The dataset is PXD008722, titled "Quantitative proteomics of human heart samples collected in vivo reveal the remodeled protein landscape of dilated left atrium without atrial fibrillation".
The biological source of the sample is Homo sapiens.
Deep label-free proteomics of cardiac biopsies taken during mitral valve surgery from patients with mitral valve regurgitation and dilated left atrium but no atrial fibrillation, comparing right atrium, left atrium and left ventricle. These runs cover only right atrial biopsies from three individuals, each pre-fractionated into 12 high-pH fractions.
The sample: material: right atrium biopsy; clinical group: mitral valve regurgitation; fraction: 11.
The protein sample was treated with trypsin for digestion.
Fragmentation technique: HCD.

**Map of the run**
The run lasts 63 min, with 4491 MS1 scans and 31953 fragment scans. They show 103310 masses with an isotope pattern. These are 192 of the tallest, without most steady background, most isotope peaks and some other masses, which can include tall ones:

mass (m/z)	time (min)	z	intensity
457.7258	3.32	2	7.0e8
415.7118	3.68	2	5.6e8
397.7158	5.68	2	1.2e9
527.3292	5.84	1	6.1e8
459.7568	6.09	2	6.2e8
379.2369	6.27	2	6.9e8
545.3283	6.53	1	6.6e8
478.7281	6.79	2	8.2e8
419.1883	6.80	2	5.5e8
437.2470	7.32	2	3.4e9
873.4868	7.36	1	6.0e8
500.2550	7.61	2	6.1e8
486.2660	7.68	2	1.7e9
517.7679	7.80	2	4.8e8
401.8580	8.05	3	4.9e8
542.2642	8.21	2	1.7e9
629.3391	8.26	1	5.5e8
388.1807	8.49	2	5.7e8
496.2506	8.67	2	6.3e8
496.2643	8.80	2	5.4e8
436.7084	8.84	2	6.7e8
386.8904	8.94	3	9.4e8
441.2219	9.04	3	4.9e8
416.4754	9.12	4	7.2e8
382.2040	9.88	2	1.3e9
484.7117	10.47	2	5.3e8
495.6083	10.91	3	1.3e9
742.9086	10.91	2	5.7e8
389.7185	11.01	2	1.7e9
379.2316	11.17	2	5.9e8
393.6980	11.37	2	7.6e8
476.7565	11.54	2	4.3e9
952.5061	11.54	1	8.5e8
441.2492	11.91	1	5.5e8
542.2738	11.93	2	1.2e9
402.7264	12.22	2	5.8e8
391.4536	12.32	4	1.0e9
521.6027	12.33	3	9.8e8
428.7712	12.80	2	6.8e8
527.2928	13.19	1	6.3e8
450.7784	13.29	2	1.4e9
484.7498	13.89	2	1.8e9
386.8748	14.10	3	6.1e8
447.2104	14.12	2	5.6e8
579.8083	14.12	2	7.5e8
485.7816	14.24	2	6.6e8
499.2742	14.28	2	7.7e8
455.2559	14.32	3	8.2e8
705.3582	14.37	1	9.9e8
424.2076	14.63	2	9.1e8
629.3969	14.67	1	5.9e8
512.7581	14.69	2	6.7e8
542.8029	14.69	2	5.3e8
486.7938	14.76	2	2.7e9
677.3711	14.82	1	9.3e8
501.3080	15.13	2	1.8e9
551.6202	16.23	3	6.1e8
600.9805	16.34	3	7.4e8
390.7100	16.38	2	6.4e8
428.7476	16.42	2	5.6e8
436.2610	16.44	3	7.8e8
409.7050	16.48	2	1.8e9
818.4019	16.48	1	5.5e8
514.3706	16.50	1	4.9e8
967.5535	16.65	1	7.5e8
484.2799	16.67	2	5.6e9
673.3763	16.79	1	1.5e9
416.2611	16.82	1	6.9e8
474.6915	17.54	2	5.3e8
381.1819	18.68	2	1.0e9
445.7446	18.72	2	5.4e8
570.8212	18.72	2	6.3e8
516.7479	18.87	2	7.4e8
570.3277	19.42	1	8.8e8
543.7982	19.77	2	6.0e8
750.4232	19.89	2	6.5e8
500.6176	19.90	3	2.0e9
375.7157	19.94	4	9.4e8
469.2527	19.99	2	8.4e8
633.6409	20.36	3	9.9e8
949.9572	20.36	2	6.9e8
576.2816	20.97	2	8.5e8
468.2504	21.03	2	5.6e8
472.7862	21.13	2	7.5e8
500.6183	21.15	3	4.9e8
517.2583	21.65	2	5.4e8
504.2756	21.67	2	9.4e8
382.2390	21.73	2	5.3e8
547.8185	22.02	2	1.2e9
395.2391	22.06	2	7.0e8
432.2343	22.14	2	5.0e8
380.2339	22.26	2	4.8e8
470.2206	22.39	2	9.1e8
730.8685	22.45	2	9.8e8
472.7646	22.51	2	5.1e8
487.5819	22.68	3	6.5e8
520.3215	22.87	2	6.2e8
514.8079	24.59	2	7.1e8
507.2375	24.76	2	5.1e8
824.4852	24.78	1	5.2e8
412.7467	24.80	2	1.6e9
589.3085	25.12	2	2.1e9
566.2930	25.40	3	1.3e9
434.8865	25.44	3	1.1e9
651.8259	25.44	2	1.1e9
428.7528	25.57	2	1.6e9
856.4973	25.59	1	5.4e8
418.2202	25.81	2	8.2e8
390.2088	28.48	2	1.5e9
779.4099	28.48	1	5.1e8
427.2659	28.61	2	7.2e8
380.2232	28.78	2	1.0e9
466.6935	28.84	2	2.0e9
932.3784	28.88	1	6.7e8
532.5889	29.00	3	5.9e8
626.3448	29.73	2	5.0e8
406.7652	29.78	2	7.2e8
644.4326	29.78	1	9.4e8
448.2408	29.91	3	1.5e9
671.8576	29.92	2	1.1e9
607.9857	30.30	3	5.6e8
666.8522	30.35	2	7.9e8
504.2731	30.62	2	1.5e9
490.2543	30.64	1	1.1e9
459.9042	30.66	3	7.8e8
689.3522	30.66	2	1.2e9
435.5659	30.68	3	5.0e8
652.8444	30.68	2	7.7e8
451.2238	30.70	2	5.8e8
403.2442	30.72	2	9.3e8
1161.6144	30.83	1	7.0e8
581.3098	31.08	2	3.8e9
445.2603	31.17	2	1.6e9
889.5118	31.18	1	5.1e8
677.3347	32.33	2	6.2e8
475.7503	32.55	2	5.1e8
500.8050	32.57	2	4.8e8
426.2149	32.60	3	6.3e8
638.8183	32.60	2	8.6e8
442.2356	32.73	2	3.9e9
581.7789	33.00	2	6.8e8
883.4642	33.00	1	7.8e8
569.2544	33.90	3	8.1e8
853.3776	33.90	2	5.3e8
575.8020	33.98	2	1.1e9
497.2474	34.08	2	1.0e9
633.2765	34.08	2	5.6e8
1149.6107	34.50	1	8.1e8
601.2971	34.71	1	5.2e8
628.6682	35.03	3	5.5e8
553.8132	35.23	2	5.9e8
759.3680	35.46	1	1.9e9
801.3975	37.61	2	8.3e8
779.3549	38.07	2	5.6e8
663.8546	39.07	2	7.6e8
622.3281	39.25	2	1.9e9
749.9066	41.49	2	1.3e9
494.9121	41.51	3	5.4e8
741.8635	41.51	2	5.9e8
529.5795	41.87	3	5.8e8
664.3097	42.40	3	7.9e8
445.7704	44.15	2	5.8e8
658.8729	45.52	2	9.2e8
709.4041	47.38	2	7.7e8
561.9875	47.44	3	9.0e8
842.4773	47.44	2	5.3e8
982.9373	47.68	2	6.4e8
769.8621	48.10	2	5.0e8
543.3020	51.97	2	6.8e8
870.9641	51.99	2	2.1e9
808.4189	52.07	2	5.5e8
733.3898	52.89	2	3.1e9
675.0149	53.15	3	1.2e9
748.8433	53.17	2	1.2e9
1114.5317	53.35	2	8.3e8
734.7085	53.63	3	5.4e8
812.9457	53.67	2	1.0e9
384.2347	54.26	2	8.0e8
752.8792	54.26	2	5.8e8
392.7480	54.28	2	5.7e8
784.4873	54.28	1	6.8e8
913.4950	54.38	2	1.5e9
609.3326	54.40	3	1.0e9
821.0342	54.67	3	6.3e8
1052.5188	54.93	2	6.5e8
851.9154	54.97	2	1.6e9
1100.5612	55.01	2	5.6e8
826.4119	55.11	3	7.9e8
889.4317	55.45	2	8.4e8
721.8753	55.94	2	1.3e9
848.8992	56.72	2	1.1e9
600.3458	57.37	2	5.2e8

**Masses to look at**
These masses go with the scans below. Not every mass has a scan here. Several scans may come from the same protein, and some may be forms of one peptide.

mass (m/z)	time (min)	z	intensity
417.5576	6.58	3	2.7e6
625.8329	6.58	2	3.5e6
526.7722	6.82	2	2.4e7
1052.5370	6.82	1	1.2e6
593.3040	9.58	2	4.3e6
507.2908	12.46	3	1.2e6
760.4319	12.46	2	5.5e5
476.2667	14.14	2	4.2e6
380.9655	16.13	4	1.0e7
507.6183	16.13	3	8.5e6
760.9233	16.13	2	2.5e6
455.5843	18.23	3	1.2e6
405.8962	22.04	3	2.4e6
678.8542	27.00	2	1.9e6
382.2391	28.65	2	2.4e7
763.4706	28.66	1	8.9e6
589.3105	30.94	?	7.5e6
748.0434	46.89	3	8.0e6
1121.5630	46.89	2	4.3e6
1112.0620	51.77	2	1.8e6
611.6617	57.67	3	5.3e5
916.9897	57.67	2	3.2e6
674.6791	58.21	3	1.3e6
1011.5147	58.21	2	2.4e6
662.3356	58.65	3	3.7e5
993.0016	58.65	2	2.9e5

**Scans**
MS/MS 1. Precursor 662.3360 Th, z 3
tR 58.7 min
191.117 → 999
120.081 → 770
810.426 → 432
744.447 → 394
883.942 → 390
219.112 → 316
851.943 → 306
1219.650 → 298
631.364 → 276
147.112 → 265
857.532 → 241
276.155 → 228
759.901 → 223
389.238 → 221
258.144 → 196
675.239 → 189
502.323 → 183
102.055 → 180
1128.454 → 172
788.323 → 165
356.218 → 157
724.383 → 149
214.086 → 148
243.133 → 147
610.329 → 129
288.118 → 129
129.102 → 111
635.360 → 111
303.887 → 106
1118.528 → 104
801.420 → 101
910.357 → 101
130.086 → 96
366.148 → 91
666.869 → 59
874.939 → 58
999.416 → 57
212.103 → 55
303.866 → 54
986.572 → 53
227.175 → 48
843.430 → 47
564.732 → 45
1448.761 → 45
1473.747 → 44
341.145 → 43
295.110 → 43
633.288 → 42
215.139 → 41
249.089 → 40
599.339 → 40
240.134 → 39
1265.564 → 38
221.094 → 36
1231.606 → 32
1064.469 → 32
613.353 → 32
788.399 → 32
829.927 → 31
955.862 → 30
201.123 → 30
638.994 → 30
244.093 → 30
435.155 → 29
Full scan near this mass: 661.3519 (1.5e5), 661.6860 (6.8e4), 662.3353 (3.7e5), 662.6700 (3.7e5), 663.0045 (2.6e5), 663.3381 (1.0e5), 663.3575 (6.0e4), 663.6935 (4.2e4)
Peptide: AFM[Oxidation]TADLPNELIELLEK with a sodium ion in place of a proton (+21.982 Da); the site is not settled
Chance of being right: 0.90
Also possible: none
Protein: Clathrin heavy chain 1 (CLTC, Q00610) (or a close relative)
Peak assignments:
ion	m/z
imm E	102.055
imm F	120.081
y1-H2O	129.102
y1-NH3	130.086
y1	147.112
a2	191.117
int PN	212.103
int EL-CO	215.139
b2	219.112
int M[Oxidation]T-CO	221.094
int LI	227.175
int EL	243.133
int NE	244.093
int M[Oxidation]T	249.089
y2-H2O	258.144
y2	276.155
int FM[Oxidation]	295.110
int PNE	341.145
int ELI	356.218
b3	366.148
y3	389.238
y4	502.323
y10++	599.339
y5-H2O	613.353
y5	631.364
b6	675.239
y12++	724.383
y6	744.447
y13++	759.901
b7	788.323
y14-H2O++	801.420
y14++	810.426
y15-CH4SO++	851.943
y7	857.532
y15-H2O++	874.939
y15++	883.942
y8	986.572
b9	999.416
b10	1128.454

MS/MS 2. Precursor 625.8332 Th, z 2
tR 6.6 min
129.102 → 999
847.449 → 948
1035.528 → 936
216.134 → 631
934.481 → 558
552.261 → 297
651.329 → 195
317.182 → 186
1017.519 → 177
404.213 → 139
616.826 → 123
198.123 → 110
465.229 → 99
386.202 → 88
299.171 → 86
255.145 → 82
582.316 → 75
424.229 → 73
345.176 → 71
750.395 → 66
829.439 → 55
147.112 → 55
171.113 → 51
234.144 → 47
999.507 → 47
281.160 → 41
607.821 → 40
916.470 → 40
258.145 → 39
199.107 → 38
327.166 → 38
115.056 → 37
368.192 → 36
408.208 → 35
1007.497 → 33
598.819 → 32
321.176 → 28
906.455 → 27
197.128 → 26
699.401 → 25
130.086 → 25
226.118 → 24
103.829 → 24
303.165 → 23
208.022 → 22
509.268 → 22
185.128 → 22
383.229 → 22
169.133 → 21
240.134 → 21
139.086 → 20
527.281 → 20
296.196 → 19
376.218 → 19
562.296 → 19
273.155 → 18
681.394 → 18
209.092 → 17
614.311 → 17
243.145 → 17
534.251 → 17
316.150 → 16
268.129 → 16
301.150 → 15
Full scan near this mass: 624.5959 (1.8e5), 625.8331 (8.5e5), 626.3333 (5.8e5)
Peptide: SKTSPVVSGSSSK
Chance of being right: 0.99
Also possible: none
Protein: Centrosomal protein of 170 kDa (CEP170, Q5SW79)
Peak assignments:
ion	m/z
y1-H2O	129.102
y1-NH3	130.086
y1	147.112
int PV-CO	169.133
int PV	197.128
b2-H2O	198.123
b2-NH3	199.107
b2	216.134
y2	234.144
int PVV	296.196
b3-H2O	299.171
y3-H2O	303.165
b3	317.182
y3	321.176
a4	376.218
int SPVV	383.229
b4-H2O	386.202
b4	404.213
y4	408.208
y9++	424.229
y5	465.229
b11++	509.268
int PVVSGS	527.281
y6-H2O	534.251
y6	552.261
y12++	582.316
prec-H2O++	616.826
y7	651.329
b7-H2O	681.394
b7	699.401
y8	750.395
y9-H2O	829.439
y9	847.449
y10-H2O	916.470
y10	934.481
b11-H2O	999.507
b11	1017.519
y11	1035.528

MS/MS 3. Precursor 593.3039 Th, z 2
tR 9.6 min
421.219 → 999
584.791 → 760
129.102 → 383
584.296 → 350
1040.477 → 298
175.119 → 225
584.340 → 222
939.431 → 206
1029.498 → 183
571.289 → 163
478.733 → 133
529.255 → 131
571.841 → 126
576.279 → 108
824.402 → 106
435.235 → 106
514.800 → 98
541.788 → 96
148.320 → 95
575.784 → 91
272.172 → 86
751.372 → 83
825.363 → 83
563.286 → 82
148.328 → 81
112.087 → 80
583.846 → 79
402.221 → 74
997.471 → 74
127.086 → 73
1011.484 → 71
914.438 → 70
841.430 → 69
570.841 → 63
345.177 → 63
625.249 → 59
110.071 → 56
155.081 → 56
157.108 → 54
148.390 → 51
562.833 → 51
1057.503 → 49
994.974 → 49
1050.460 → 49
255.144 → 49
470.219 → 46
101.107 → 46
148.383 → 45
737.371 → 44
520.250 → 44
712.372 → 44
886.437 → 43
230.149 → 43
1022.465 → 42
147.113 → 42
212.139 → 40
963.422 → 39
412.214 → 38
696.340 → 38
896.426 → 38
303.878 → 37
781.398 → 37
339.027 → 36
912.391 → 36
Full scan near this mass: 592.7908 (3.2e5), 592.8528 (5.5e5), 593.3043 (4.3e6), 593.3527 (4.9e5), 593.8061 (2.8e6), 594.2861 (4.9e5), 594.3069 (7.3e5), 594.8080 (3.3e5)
Peptide: KTDSYRYPR
Chance of being right: 0.99
Also possible: none
Protein: Dipeptidyl peptidase 9 (DPP9, Q86TI2)
Peak assignments:
ion	m/z
a1	101.107
imm R-NH3	112.087
y1-H2O	157.108
y1	175.119
b2-H2O	212.139
b2	230.149
y2-NH3	255.144
y2	272.172
b3	345.177
y6-H2O++	412.214
y6++	421.219
y3	435.235
y7-NH3++	470.219
y7++	478.733
y8-H2O++	520.250
y8++	529.255
prec-H2O++	584.296
prec-NH3++	584.791
y5-NH3	737.371
b6	751.372
y6-NH3	824.402
y6	841.430
a7	886.437
b7-H2O	896.426
b7	914.438
y7-NH3	939.431
b8	1011.484
y8-NH3	1040.477
y8	1057.503

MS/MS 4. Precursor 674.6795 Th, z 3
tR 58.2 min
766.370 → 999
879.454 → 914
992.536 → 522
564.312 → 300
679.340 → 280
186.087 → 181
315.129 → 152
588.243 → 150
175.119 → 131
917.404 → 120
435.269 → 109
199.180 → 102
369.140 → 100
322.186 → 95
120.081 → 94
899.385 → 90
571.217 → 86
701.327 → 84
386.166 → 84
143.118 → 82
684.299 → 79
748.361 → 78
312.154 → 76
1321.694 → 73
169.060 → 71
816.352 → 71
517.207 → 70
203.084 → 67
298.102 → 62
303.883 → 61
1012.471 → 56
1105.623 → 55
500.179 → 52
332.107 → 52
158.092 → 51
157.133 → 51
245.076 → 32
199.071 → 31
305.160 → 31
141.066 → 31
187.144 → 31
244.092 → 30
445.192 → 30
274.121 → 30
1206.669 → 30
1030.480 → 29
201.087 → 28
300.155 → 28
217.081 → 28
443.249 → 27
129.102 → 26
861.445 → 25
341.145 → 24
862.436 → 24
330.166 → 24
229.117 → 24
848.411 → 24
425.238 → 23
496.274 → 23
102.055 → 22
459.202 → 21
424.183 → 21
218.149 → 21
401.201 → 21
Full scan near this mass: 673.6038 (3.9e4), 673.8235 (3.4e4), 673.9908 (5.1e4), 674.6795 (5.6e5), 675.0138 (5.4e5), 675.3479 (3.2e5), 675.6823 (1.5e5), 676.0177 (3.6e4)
Peptide: ANEAMAIDTLLISDELFR
Chance of being right: 0.99
Also possible: none
Protein: Protein pelota homolog (PELO, Q9BRX2)
Peak assignments:
ion	m/z
imm E	102.055
imm F	120.081
a2	158.092
b2-NH3	169.060
y1	175.119
b2	186.087
int DT-H2O	199.071
int EA	201.087
int AM	203.084
int DT	217.081
int ID	229.117
int NE	244.092
int DE	245.076
int AMA	274.121
b3-NH3	298.102
int AID	300.155
y2-NH3	305.160
int IDT-H2O	312.154
b3	315.129
y2	322.186
int IDT	330.166
int SDE	332.107
b4-NH3	369.140
b4	386.166
int AIDT	401.201
y3	435.269
int IDTL	443.249
int ISDE	445.192
b5-NH3	500.179
b5	517.207
y4	564.312
b6-NH3	571.217
b6	588.243
y5	679.340
b7-NH3	684.299
b7	701.327
y6-H2O	748.361
y6	766.370
b8	816.352
y7-H2O	861.445
y7-NH3	862.436
y7	879.454
b9-H2O	899.385
b9	917.404
y8	992.536
b10-H2O	1012.471
b10	1030.480
y9	1105.623
y10	1206.669
y11	1321.694

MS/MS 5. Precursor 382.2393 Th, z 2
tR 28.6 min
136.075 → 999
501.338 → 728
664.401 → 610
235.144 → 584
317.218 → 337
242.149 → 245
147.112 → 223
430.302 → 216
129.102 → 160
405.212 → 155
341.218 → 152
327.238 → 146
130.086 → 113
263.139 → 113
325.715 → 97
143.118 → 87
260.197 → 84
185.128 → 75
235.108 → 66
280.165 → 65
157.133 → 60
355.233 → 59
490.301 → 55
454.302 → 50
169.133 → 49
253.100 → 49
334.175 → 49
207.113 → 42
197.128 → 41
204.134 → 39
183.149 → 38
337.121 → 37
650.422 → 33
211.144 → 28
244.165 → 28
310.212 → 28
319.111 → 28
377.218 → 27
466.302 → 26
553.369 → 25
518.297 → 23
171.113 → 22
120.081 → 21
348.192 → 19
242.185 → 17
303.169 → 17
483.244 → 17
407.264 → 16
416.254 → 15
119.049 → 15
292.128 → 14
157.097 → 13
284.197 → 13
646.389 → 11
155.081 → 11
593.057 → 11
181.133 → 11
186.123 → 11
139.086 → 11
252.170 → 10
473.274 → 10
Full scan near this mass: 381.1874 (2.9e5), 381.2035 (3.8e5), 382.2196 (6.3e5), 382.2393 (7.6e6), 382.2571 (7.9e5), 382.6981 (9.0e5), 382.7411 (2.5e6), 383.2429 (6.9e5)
Peptide: VYAIGIK
Chance of being right: 0.99
Also possible: none
Protein: Collagen alpha-6(VI) chain (COL6A6, A6NMZ7)
Peak assignments:
ion	m/z
y1-H2O	129.102
y1-NH3	130.086
imm Y	136.075
int IG-CO	143.118
y1	147.112
int AI-CO	157.133
int IG	171.113
int AI	185.128
int YA-CO	207.113
int YA	235.108
a2	235.144
int AIG	242.149
y2-H2O	242.185
y2	260.197
b2	263.139
int IGI	284.197
y3	317.218
b3	334.175
int YAI	348.192
int AIGI	355.233
int YAIG	405.212
y4	430.302
y5	501.338
y6	664.401
Probable co-eluting peptide: LPVLPPK [z=2] - b2 211.144, y2 244.165, b3 310.212, y3 341.218, y4 454.302, y5 553.369, y6 650.422

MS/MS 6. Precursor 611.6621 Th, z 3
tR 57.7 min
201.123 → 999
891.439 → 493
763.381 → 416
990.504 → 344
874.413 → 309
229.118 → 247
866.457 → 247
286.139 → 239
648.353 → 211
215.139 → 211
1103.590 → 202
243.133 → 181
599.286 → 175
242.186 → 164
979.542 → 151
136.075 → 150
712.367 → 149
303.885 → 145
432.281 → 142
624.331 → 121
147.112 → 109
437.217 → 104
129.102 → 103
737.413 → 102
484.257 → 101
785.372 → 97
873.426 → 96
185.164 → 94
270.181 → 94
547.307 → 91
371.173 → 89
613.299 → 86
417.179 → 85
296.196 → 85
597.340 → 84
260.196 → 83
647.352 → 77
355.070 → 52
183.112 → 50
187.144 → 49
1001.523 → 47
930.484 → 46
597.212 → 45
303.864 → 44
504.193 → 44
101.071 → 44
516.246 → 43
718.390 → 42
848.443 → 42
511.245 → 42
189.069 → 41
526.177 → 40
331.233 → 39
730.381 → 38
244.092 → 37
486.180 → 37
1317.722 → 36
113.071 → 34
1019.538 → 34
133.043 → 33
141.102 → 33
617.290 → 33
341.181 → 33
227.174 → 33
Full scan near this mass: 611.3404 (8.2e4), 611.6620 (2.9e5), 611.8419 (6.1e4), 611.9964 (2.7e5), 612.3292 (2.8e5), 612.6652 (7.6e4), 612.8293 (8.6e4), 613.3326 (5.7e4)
Peptide: DLGMVTILVQDTDTALK
Chance of being right: 0.99
Also possible: none
Protein: Bifunctional epoxide hydrolase 2 (EPHX2, P34913)
Peak assignments:
ion	m/z
imm Q	101.071
y1-H2O	129.102
y1	147.112
int TI-CO	187.144
int GM	189.069
a2	201.123
int TI	215.139
int IL	227.174
b2	229.118
y2-H2O	242.186
int QD	244.092
y2	260.196
b3	286.139
y3	331.233
b4	417.179
y4	432.281
y8-H2O++	437.217
b5	516.246
y5	547.307
b6-H2O	599.286
b6	617.290
y6	648.353
b7-H2O	712.367
b7	730.381
y7	763.381
y8-H2O	873.426
y8-NH3	874.413
y8	891.439
y9	990.504
y10	1103.590
y12	1317.722

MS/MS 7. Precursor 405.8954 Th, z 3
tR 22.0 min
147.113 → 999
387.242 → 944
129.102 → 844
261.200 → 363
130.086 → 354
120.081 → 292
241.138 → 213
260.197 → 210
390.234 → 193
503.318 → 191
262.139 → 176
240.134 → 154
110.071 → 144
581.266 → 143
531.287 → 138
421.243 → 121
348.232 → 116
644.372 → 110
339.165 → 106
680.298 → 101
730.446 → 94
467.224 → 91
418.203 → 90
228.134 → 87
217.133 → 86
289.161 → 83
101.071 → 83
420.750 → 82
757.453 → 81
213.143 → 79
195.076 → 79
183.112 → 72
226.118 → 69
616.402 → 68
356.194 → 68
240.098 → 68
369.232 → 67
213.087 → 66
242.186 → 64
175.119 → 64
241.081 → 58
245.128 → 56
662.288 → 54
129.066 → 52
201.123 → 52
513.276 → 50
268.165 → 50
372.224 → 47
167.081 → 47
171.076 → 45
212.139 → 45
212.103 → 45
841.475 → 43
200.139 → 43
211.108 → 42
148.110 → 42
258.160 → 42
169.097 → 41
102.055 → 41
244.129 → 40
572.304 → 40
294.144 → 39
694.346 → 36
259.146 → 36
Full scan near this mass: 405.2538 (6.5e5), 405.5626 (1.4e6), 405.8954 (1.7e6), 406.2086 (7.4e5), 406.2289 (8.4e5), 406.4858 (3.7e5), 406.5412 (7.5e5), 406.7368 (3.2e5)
Peptide: TDNKLLLENR
Chance of being right: 0.90
Also possible: none
Protein: Protein pelota homolog (PELO, Q9BRX2)
Peak assignments:
ion	m/z
imm E	102.055
y1	175.119
y2	289.161
y3	418.203
y4-H2O	513.276
y4	531.287
b5	572.304
y5	644.372
y6	757.453
Probable co-eluting peptide: QEVQNLIKDK [z=3] - y1 147.113, y2 262.139, y3 390.234, y4 503.318, y5 616.402, y6 730.446

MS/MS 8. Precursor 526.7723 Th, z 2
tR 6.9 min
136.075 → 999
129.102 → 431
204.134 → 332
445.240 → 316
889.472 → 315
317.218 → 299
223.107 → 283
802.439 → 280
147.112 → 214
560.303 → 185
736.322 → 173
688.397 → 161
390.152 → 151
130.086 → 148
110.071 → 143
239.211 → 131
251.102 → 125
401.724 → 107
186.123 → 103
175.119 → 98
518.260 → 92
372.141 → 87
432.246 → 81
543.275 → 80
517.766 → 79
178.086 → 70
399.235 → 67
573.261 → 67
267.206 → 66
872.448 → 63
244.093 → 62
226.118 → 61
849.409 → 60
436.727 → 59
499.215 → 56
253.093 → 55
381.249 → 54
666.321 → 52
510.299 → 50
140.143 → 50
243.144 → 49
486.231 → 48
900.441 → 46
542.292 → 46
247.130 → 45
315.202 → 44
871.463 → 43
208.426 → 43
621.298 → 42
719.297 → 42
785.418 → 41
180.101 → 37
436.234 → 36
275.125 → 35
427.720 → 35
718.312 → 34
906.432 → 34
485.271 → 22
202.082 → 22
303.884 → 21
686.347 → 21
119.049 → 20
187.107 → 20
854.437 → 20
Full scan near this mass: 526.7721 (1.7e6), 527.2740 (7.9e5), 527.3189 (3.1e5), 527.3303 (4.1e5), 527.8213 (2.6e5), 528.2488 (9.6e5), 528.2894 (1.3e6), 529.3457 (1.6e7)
Peptide: YSNKQDLGK
Chance of being right: 0.99
Also possible: none
Protein: Collagen alpha-6(VI) chain (COL6A6, A6NMZ7)
Peak assignments:
ion	m/z
y1-H2O	129.102
y1-NH3	130.086
imm Y	136.075
y1	147.112
y2-H2O	186.123
y2-NH3	187.107
int SN	202.082
y2	204.134
a2	223.107
int NK	243.144
int QD	244.093
b2	251.102
y3	317.218
y7++	401.724
y4	432.246
y8-H2O++	436.234
y8-NH3++	436.727
y8++	445.240
int KQDL	485.271
int NKQD	486.231
prec-H2O++	517.766
prec-NH3++	518.260
y5-H2O	542.292
y5-NH3	543.275
y5	560.303
b5	621.298
y6	688.397
b6-H2O	718.312
b6-NH3	719.297
b6	736.322
y7-NH3	785.418
y7	802.439
b7	849.409
y8-H2O	871.463
y8-NH3	872.448
y8	889.472
b8	906.432

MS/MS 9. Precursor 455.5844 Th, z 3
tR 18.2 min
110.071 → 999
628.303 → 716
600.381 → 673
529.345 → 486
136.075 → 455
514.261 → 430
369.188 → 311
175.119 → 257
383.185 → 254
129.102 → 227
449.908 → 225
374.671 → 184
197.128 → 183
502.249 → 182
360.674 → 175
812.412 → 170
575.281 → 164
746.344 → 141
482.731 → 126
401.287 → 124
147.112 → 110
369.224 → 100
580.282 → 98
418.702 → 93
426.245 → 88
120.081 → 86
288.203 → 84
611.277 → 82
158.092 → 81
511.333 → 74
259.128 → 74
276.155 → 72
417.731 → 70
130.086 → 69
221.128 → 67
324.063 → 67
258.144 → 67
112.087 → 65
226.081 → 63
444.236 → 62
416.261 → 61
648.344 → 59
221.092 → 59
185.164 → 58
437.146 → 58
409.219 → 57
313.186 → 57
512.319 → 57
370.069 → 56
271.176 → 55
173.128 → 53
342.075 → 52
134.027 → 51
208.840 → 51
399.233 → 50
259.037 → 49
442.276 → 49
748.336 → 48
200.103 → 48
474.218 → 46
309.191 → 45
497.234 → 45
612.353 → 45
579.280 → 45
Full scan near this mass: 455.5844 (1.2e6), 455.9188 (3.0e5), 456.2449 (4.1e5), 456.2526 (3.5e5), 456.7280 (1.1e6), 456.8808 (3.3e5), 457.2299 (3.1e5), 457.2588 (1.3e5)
Peptide: RLEN[Deamidated]NHAQLLR
Chance of being right: 0.90
Also possible: none
Protein: Caveolae-associated protein 2 (CAVIN2, O95810)
Peak assignments:
ion	m/z
imm H	110.071
imm R-NH3	112.087
y1-NH3	158.092
y1	175.119
int AQ	200.103
y2-NH3	271.176
y2	288.203
int AQL	313.186
y6++	369.224
b6-NH3++	374.671
b6++	383.185
b3	399.233
y3	401.287
y7-NH3++	417.731
b7++	418.702
y7++	426.245
prec-NH3+++	449.908
b8-NH3++	474.218
b8++	482.731
b4-NH3	497.234
y4-H2O	511.333
y4-NH3	512.319
b4	514.261
y4	529.345
y5	600.381
b5-NH3	611.277
b5	628.303
b6-NH3	748.336

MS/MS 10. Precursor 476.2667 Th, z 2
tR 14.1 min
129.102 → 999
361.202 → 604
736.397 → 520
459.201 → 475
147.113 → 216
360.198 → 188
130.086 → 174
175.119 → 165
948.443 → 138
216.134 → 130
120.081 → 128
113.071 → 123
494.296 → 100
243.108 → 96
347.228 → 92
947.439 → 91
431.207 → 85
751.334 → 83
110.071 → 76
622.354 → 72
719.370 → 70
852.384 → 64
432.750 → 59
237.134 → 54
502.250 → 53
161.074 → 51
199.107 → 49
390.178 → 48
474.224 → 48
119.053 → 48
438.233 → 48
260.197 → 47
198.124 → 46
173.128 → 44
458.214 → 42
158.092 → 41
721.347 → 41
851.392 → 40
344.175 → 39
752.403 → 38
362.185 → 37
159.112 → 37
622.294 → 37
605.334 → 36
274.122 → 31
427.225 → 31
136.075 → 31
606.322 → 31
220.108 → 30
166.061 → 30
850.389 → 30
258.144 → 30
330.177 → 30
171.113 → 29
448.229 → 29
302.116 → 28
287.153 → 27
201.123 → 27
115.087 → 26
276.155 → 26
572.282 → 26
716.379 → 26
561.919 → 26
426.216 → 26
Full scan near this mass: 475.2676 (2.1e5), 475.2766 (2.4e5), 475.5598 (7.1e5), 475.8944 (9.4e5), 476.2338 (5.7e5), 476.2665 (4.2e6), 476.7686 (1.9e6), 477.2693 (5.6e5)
Peptide: SKNQFSLK
Chance of being right: 0.99
Also possible: none
Protein: Immunoglobulin heavy variable 4-4 (IGHV4-4, A0A075B6R2) (or a close relative)
Peak assignments:
ion	m/z
imm F	120.081
y1-H2O	129.102
y1-NH3	130.086
y1	147.113
b2-H2O	198.124
b2-NH3	199.107
b2	216.134
y2	260.197
b3	330.177
y3	347.228
int NQF	390.178
y7++	432.750
y4	494.296
y5-NH3	605.334
y5	622.354
y6-NH3	719.370
y6	736.397

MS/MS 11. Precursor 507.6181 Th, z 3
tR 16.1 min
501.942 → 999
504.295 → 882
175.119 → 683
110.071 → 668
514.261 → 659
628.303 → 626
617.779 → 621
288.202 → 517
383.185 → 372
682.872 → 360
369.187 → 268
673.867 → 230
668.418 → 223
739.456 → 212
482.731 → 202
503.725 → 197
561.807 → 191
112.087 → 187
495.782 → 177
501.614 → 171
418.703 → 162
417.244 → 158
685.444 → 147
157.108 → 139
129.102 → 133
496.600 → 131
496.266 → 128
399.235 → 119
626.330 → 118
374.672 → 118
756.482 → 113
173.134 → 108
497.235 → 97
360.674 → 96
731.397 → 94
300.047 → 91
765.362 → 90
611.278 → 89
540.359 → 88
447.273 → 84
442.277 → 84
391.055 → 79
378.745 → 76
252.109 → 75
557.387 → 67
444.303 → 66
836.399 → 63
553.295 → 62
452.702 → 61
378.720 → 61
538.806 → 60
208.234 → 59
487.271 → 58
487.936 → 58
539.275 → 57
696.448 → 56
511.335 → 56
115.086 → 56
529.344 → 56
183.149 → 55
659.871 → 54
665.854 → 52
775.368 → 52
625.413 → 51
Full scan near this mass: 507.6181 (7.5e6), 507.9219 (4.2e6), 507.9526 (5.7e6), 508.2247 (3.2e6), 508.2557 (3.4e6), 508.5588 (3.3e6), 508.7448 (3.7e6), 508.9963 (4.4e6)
Compared with scan 9, this peptide measures about 156.10 Da heavier. The peaks in common include scan 9's b3, b4, b5, b6++, b7++, b8++ and y1. Moved by the same mass, divided by the ion's charge: scan 9's y2 to 444.303 (y3 here), y3 to 557.387 (y4 here), y4 to 685.444 (y5 here), y5 to 756.482 (y6 here), y6++ to 447.273 (y7++ here).
Peptide: RLEN[Deamidated]NHAQLLRR
Chance of being right: 0.99
Also possible: none
Protein: Caveolae-associated protein 2 (CAVIN2, O95810)
Peak assignments:
ion	m/z
imm H	110.071
imm R-NH3	112.087
y1-H2O	157.108
y1	175.119
int NH	252.109
b6-NH3++	374.672
y6++	378.745
b6++	383.185
b3	399.235
b7++	418.703
y3	444.303
y7++	447.273
b8++	482.731
y8-NH3++	495.782
b4-NH3	497.235
prec-H2O+++	501.614
prec-NH3+++	501.942
y8++	504.295
int QLLR	511.335
b4	514.261
b9++	539.275
y4-NH3	540.359
y9-NH3++	553.295
y4	557.387
y9++	561.807
b5-NH3	611.278
y10++	626.330
b5	628.303
y5-NH3	668.418
b11++	673.867
y11++	682.872
y5	685.444
y6-NH3	739.456
y6	756.482
b6	765.362
b7	836.399

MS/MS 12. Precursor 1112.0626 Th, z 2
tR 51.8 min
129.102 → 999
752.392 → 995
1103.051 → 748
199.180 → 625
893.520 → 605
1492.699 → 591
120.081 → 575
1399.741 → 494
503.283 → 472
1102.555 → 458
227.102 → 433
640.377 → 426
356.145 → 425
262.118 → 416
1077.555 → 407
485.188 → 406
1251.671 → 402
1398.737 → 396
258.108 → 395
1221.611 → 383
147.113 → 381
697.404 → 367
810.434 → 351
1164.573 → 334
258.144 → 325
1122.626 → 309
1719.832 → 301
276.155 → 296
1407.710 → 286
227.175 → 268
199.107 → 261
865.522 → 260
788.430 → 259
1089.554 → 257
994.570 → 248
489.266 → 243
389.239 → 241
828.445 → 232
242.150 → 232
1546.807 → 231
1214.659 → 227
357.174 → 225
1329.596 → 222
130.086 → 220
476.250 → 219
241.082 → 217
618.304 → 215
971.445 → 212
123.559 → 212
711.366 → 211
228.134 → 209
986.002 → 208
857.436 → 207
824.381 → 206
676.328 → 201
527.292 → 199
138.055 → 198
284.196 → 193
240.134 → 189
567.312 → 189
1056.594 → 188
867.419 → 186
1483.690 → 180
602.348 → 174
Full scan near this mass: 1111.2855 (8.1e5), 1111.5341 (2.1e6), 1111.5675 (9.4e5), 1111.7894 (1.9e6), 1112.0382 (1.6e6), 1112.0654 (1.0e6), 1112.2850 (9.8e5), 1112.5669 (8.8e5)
Peptide: AFKEAEFGQ[Deamidated]GTGPIWLNEVK with an M+1 precursor
Chance of being right: 0.85
Also possible: AFKEAEFGQGTGPIWLNEVK with an M+2 precursor (confidence 0.05)
Either deamidation, or the instrument picked a heavier isotope.
Protein: Scavenger receptor cysteine-rich type 1 protein M130 (CD163, Q86VB7)
Peak assignments, taking the likeliest candidate:
ion	m/z
imm F	120.081
y1-H2O	129.102
y1-NH3	130.086
y1	147.113
int LNE	357.174
b4	476.250
y4	489.266
y5	602.348
b6	676.328
y6	788.430
prec-H2O++	1102.555
prec-NH3++	1103.051

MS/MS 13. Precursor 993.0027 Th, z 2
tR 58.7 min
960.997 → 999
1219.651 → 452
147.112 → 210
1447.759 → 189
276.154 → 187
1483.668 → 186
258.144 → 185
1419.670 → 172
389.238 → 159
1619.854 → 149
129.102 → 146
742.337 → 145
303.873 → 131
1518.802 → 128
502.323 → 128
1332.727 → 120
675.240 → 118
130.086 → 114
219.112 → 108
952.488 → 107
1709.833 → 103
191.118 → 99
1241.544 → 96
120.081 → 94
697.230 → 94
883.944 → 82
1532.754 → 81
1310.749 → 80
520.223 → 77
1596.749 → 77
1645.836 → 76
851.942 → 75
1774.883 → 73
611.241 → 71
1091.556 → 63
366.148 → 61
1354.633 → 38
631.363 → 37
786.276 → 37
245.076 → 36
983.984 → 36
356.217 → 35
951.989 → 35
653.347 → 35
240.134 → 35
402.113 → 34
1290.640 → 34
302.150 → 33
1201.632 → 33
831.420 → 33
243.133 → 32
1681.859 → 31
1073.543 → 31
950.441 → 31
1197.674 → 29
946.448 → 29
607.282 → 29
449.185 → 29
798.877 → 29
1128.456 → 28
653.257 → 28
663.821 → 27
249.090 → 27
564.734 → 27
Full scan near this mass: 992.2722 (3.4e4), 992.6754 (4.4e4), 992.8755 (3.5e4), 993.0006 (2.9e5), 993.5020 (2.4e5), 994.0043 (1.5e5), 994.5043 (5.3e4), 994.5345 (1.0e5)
Same neutral mass as scan 1, at another charge and at about the same time. A modification may sit on another residue here, which would move the fragments between the two sites. The peaks in common include scan 1's b3, b10, y1, y2, y3, y4, y5 and y15++.
Peptide: AFM[Oxidation]TADLPNELIELLEK with a sodium ion in place of a proton (+21.982 Da); the site is not settled
Chance of being right: 0.90
Also possible: none
Protein: Clathrin heavy chain 1 (CLTC, Q00610) (or a close relative)
Peak assignments:
ion	m/z
imm F	120.081
y1-H2O	129.102
y1-NH3	130.086
y1	147.112
a2	191.118
b2	219.112
int IE	243.133
int M[Oxidation]T	249.090
y2-H2O	258.144
y2	276.154
b3-CH4SO	302.150
int LIE	356.217
b3	366.148
y3	389.238
b4-H2O	449.185
y4	502.323
b5-H2O	520.223
y5	631.363
b6	653.257
y15-CH4SO++	851.942
y15++	883.944
prec-CH4SO++	960.997
prec-H2O++	983.984
b10	1128.456
y10-H2O	1201.632
y10	1219.651
b11	1241.544
y11	1332.727
b12	1354.633
b13-CH4SO	1419.670
y12	1447.759
b13	1483.668
y13	1518.802
b14-CH4SO	1532.754
b14	1596.749
y14	1619.854
b15-CH4SO	1645.836
b15	1709.833
b16-CH4SO	1774.883

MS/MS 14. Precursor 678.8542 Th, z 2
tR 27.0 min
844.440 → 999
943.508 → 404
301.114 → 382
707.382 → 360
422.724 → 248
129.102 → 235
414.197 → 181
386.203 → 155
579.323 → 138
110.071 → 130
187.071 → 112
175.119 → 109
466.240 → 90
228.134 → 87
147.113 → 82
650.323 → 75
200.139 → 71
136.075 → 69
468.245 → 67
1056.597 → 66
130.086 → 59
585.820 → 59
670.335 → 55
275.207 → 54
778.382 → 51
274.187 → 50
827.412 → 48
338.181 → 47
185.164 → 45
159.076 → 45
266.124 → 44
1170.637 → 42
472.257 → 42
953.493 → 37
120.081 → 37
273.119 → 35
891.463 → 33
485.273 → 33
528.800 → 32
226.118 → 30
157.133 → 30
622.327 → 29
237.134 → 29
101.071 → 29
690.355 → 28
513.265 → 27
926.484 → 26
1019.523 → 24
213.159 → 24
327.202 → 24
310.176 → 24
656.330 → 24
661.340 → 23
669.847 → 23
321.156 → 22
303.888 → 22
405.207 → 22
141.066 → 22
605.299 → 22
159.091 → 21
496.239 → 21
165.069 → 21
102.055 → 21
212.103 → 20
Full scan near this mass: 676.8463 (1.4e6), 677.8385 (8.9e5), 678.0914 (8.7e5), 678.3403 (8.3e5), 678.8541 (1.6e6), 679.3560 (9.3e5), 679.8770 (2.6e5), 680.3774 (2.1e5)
Peptide: GENLVHQIQYR
Chance of being right: 0.99
Also possible: none
Protein: Scavenger receptor cysteine-rich type 1 protein M130 (CD163, Q86VB7)
Peak assignments:
ion	m/z
imm Q	101.071
imm E	102.055
imm H	110.071
imm Y	136.075
a2	159.076
y1	175.119
int LV-CO	185.164
b2	187.071
int NL-CO	200.139
int LV	213.159
int NL	228.134
int VH	237.134
int HQ	266.124
a3	273.119
b3	301.114
y2-NH3	321.156
int NLV	327.202
y2	338.181
a4	386.203
b4	414.197
y6++	422.724
y3	466.240
y7++	472.257
a5	485.273
b5-NH3	496.239
b5	513.265
y8++	528.800
y4	579.323
y9++	585.820
a6	622.327
b6	650.323
prec-H2O++	669.847
prec-NH3++	670.335
y5-NH3	690.355
y5	707.382
b7	778.382
y6-NH3	827.412
y6	844.440
b8	891.463
y7-NH3	926.484
y7	943.508
b9	1019.523
y8	1056.597
y9	1170.637

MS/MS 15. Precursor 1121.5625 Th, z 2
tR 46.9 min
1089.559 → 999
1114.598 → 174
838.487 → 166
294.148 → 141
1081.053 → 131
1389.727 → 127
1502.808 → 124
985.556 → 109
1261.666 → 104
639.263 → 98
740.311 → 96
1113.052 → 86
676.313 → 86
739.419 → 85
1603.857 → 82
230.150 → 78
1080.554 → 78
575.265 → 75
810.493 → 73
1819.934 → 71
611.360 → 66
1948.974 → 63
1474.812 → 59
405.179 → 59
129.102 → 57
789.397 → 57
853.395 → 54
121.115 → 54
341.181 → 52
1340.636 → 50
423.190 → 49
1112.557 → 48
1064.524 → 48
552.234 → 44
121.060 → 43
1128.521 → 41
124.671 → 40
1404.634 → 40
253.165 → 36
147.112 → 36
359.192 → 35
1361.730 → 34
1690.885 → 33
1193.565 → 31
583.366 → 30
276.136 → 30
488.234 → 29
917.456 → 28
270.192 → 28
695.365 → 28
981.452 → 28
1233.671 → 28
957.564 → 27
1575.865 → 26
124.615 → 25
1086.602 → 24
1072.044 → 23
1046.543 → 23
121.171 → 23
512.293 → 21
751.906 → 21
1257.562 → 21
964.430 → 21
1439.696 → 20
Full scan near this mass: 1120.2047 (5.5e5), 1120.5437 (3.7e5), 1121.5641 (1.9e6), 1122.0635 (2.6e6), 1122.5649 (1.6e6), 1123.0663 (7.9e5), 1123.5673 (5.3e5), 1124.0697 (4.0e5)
Peptide: IRQNVQVFEFQLTSEEM[Oxidation]K
Chance of being right: 0.99
Also possible: none
Protein: Aldo-keto reductase family 1 member C1 (AKR1C1, Q04828) (or a close relative)
Peak assignments:
ion	m/z
y1-H2O	129.102
y1	147.112
y2-CH4SO	230.150
b2-NH3	253.165
b2	270.192
y2-H2O	276.136
y2	294.148
y3-CH4SO	359.192
y3-H2O	405.179
y3	423.190
y4-CH4SO	488.234
b4	512.293
y4	552.234
y5-CH4SO	575.265
a5	583.366
b5	611.360
y5	639.263
y6-CH4SO	676.313
b11++	695.365
b6	739.419
y6	740.311
b12++	751.906
y7-CH4SO	789.397
a7	810.493
b7	838.487
y7	853.395
y8-CH4SO	917.456
a8	957.564
y8-NH3	964.430
y8	981.452
b8	985.556
y9-CH4SO	1064.524
a9	1086.602
prec-CH4SO++	1089.559
prec-H2O++	1112.557
prec-NH3++	1113.052
b9	1114.598
y9	1128.521
y10-CH4SO	1193.565
a10	1233.671
y10	1257.562
b10	1261.666
y11-CH4SO	1340.636
a11	1361.730
b11	1389.727
y11	1404.634
y12-CH4SO	1439.696
a12	1474.812
b12	1502.808
a13	1575.865
b13	1603.857
b14	1690.885
b15	1819.934
b16	1948.974

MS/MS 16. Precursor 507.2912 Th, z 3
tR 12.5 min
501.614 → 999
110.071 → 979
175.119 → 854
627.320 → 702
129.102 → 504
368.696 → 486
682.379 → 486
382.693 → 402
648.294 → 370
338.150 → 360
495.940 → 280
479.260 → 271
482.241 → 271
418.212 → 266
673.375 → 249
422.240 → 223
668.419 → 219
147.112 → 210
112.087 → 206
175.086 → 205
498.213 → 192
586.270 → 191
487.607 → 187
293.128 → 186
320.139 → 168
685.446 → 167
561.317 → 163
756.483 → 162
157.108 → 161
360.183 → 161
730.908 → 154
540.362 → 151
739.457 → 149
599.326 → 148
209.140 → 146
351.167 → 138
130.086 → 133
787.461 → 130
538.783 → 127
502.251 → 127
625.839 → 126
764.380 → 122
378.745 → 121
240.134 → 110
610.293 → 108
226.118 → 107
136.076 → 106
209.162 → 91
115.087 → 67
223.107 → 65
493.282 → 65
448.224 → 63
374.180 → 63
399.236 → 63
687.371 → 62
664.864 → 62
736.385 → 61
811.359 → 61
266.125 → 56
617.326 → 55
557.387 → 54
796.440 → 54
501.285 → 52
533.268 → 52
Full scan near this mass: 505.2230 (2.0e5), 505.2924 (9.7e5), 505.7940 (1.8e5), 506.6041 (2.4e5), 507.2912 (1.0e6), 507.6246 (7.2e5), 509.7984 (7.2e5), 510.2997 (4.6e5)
Relative to scan 11, this peptide measures about 0.98 Da lighter. Recurring here: scan 11's b3, y1, y4, y5, y6 and y6++. Shifted by that mass, divided by the ion's charge: that scan's b5 to 627.320, b6 to 764.380, b6++ to 382.693, b7++ to 418.212, b8++ to 482.241.
Peptide: RLENNHAQLLRR
Chance of being right: 0.99
Also possible: none
Protein: Caveolae-associated protein 2 (CAVIN2, O95810)
Peak assignments:
ion	m/z
imm H	110.071
imm R-NH3	112.087
y1-H2O	157.108
y1	175.119
b6-NH3++	374.180
y6++	378.745
b6++	382.693
b3	399.236
b7++	418.212
b8++	482.241
prec-H2O+++	501.285
prec-NH3+++	501.614
b9++	538.783
y4-NH3	540.362
y4	557.387
y9++	561.317
a5	599.326
b5-NH3	610.293
y10-NH3++	617.326
y10++	625.839
b5	627.320
b11-NH3++	664.864
y5-NH3	668.419
b11++	673.375
y11++	682.379
y5	685.446
a6	736.385
y6-NH3	739.457
y6	756.483
b6	764.380

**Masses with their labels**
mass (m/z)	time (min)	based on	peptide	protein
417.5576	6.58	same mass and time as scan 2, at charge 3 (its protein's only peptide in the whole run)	SKTSPVVSGSSSK	CEP170 (rests on one peptide)
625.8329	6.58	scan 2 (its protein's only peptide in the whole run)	SKTSPVVSGSSSK	CEP170 (rests on one peptide)
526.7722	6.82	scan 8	YSNKQDLGK	COL6A6
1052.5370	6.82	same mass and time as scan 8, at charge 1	YSNKQDLGK	COL6A6
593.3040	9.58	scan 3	KTDSYRYPR	DPP9
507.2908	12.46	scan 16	RLENNHAQLLRR	CAVIN2
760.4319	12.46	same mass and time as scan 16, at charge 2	RLENNHAQLLRR	CAVIN2
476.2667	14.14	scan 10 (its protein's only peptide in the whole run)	SKNQFSLK	IGHV4-4 (or a close relative) (rests on one peptide)
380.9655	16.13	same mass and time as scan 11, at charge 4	RLEN[Deamidated]NHAQLLRR	CAVIN2
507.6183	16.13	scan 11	RLEN[Deamidated]NHAQLLRR	CAVIN2
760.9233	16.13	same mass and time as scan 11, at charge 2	RLEN[Deamidated]NHAQLLRR	CAVIN2
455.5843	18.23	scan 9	RLEN[Deamidated]NHAQLLR	CAVIN2
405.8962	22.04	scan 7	TDNKLLLENR	PELO
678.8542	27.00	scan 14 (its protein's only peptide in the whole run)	GENLVHQIQYR	CD163 (rests on one peptide)
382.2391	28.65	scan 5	VYAIGIK	COL6A6
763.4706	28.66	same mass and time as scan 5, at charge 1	VYAIGIK	COL6A6
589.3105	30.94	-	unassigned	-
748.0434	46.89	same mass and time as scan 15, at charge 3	IRQNVQVFEFQLTSEEM[Oxidation]K	AKR1C1 (or a close relative)
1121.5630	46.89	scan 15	IRQNVQVFEFQLTSEEM[Oxidation]K	AKR1C1 (or a close relative)
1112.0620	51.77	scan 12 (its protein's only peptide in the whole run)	AFKEAEFGQ[Deamidated]GTGPIWLNEVK with an M+1 precursor	CD163 (rests on one peptide)
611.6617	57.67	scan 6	DLGMVTILVQDTDTALK	EPHX2
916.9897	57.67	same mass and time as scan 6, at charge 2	DLGMVTILVQDTDTALK	EPHX2
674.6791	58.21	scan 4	ANEAMAIDTLLISDELFR	PELO
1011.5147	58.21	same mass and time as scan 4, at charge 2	ANEAMAIDTLLISDELFR	PELO
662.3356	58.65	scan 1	AFM[Oxidation]TADLPNELIELLEK + a sodium ion in place of a proton (+21.982 Da) (site open)	CLTC (or a close relative)
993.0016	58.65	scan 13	AFM[Oxidation]TADLPNELIELLEK with a sodium ion in place of a proton (+21.982 Da); the site is not settled	CLTC (or a close relative)

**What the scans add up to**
- Scans 4 and 7: 2 peptides of Protein pelota homolog (PELO, Q9BRX2). These scans cover residues 228-237 and 302-319 of its 385 residues.
- Scans 5 and 8: 2 peptides of Collagen alpha-6(VI) chain (COL6A6, A6NMZ7). These scans cover residues 493-501 and 567-573 of its 2263 residues.
- Scans 9, 11 and 16: 2 peptides of Caveolae-associated protein 2 (CAVIN2, O95810). These scans cover residues 141-152 of its 425 residues.
- Scans 12 and 14: 2 peptides of Scavenger receptor cysteine-rich type 1 protein M130 (CD163, Q86VB7). These scans cover residues 978-997 and 1087-1097 of its 1156 residues.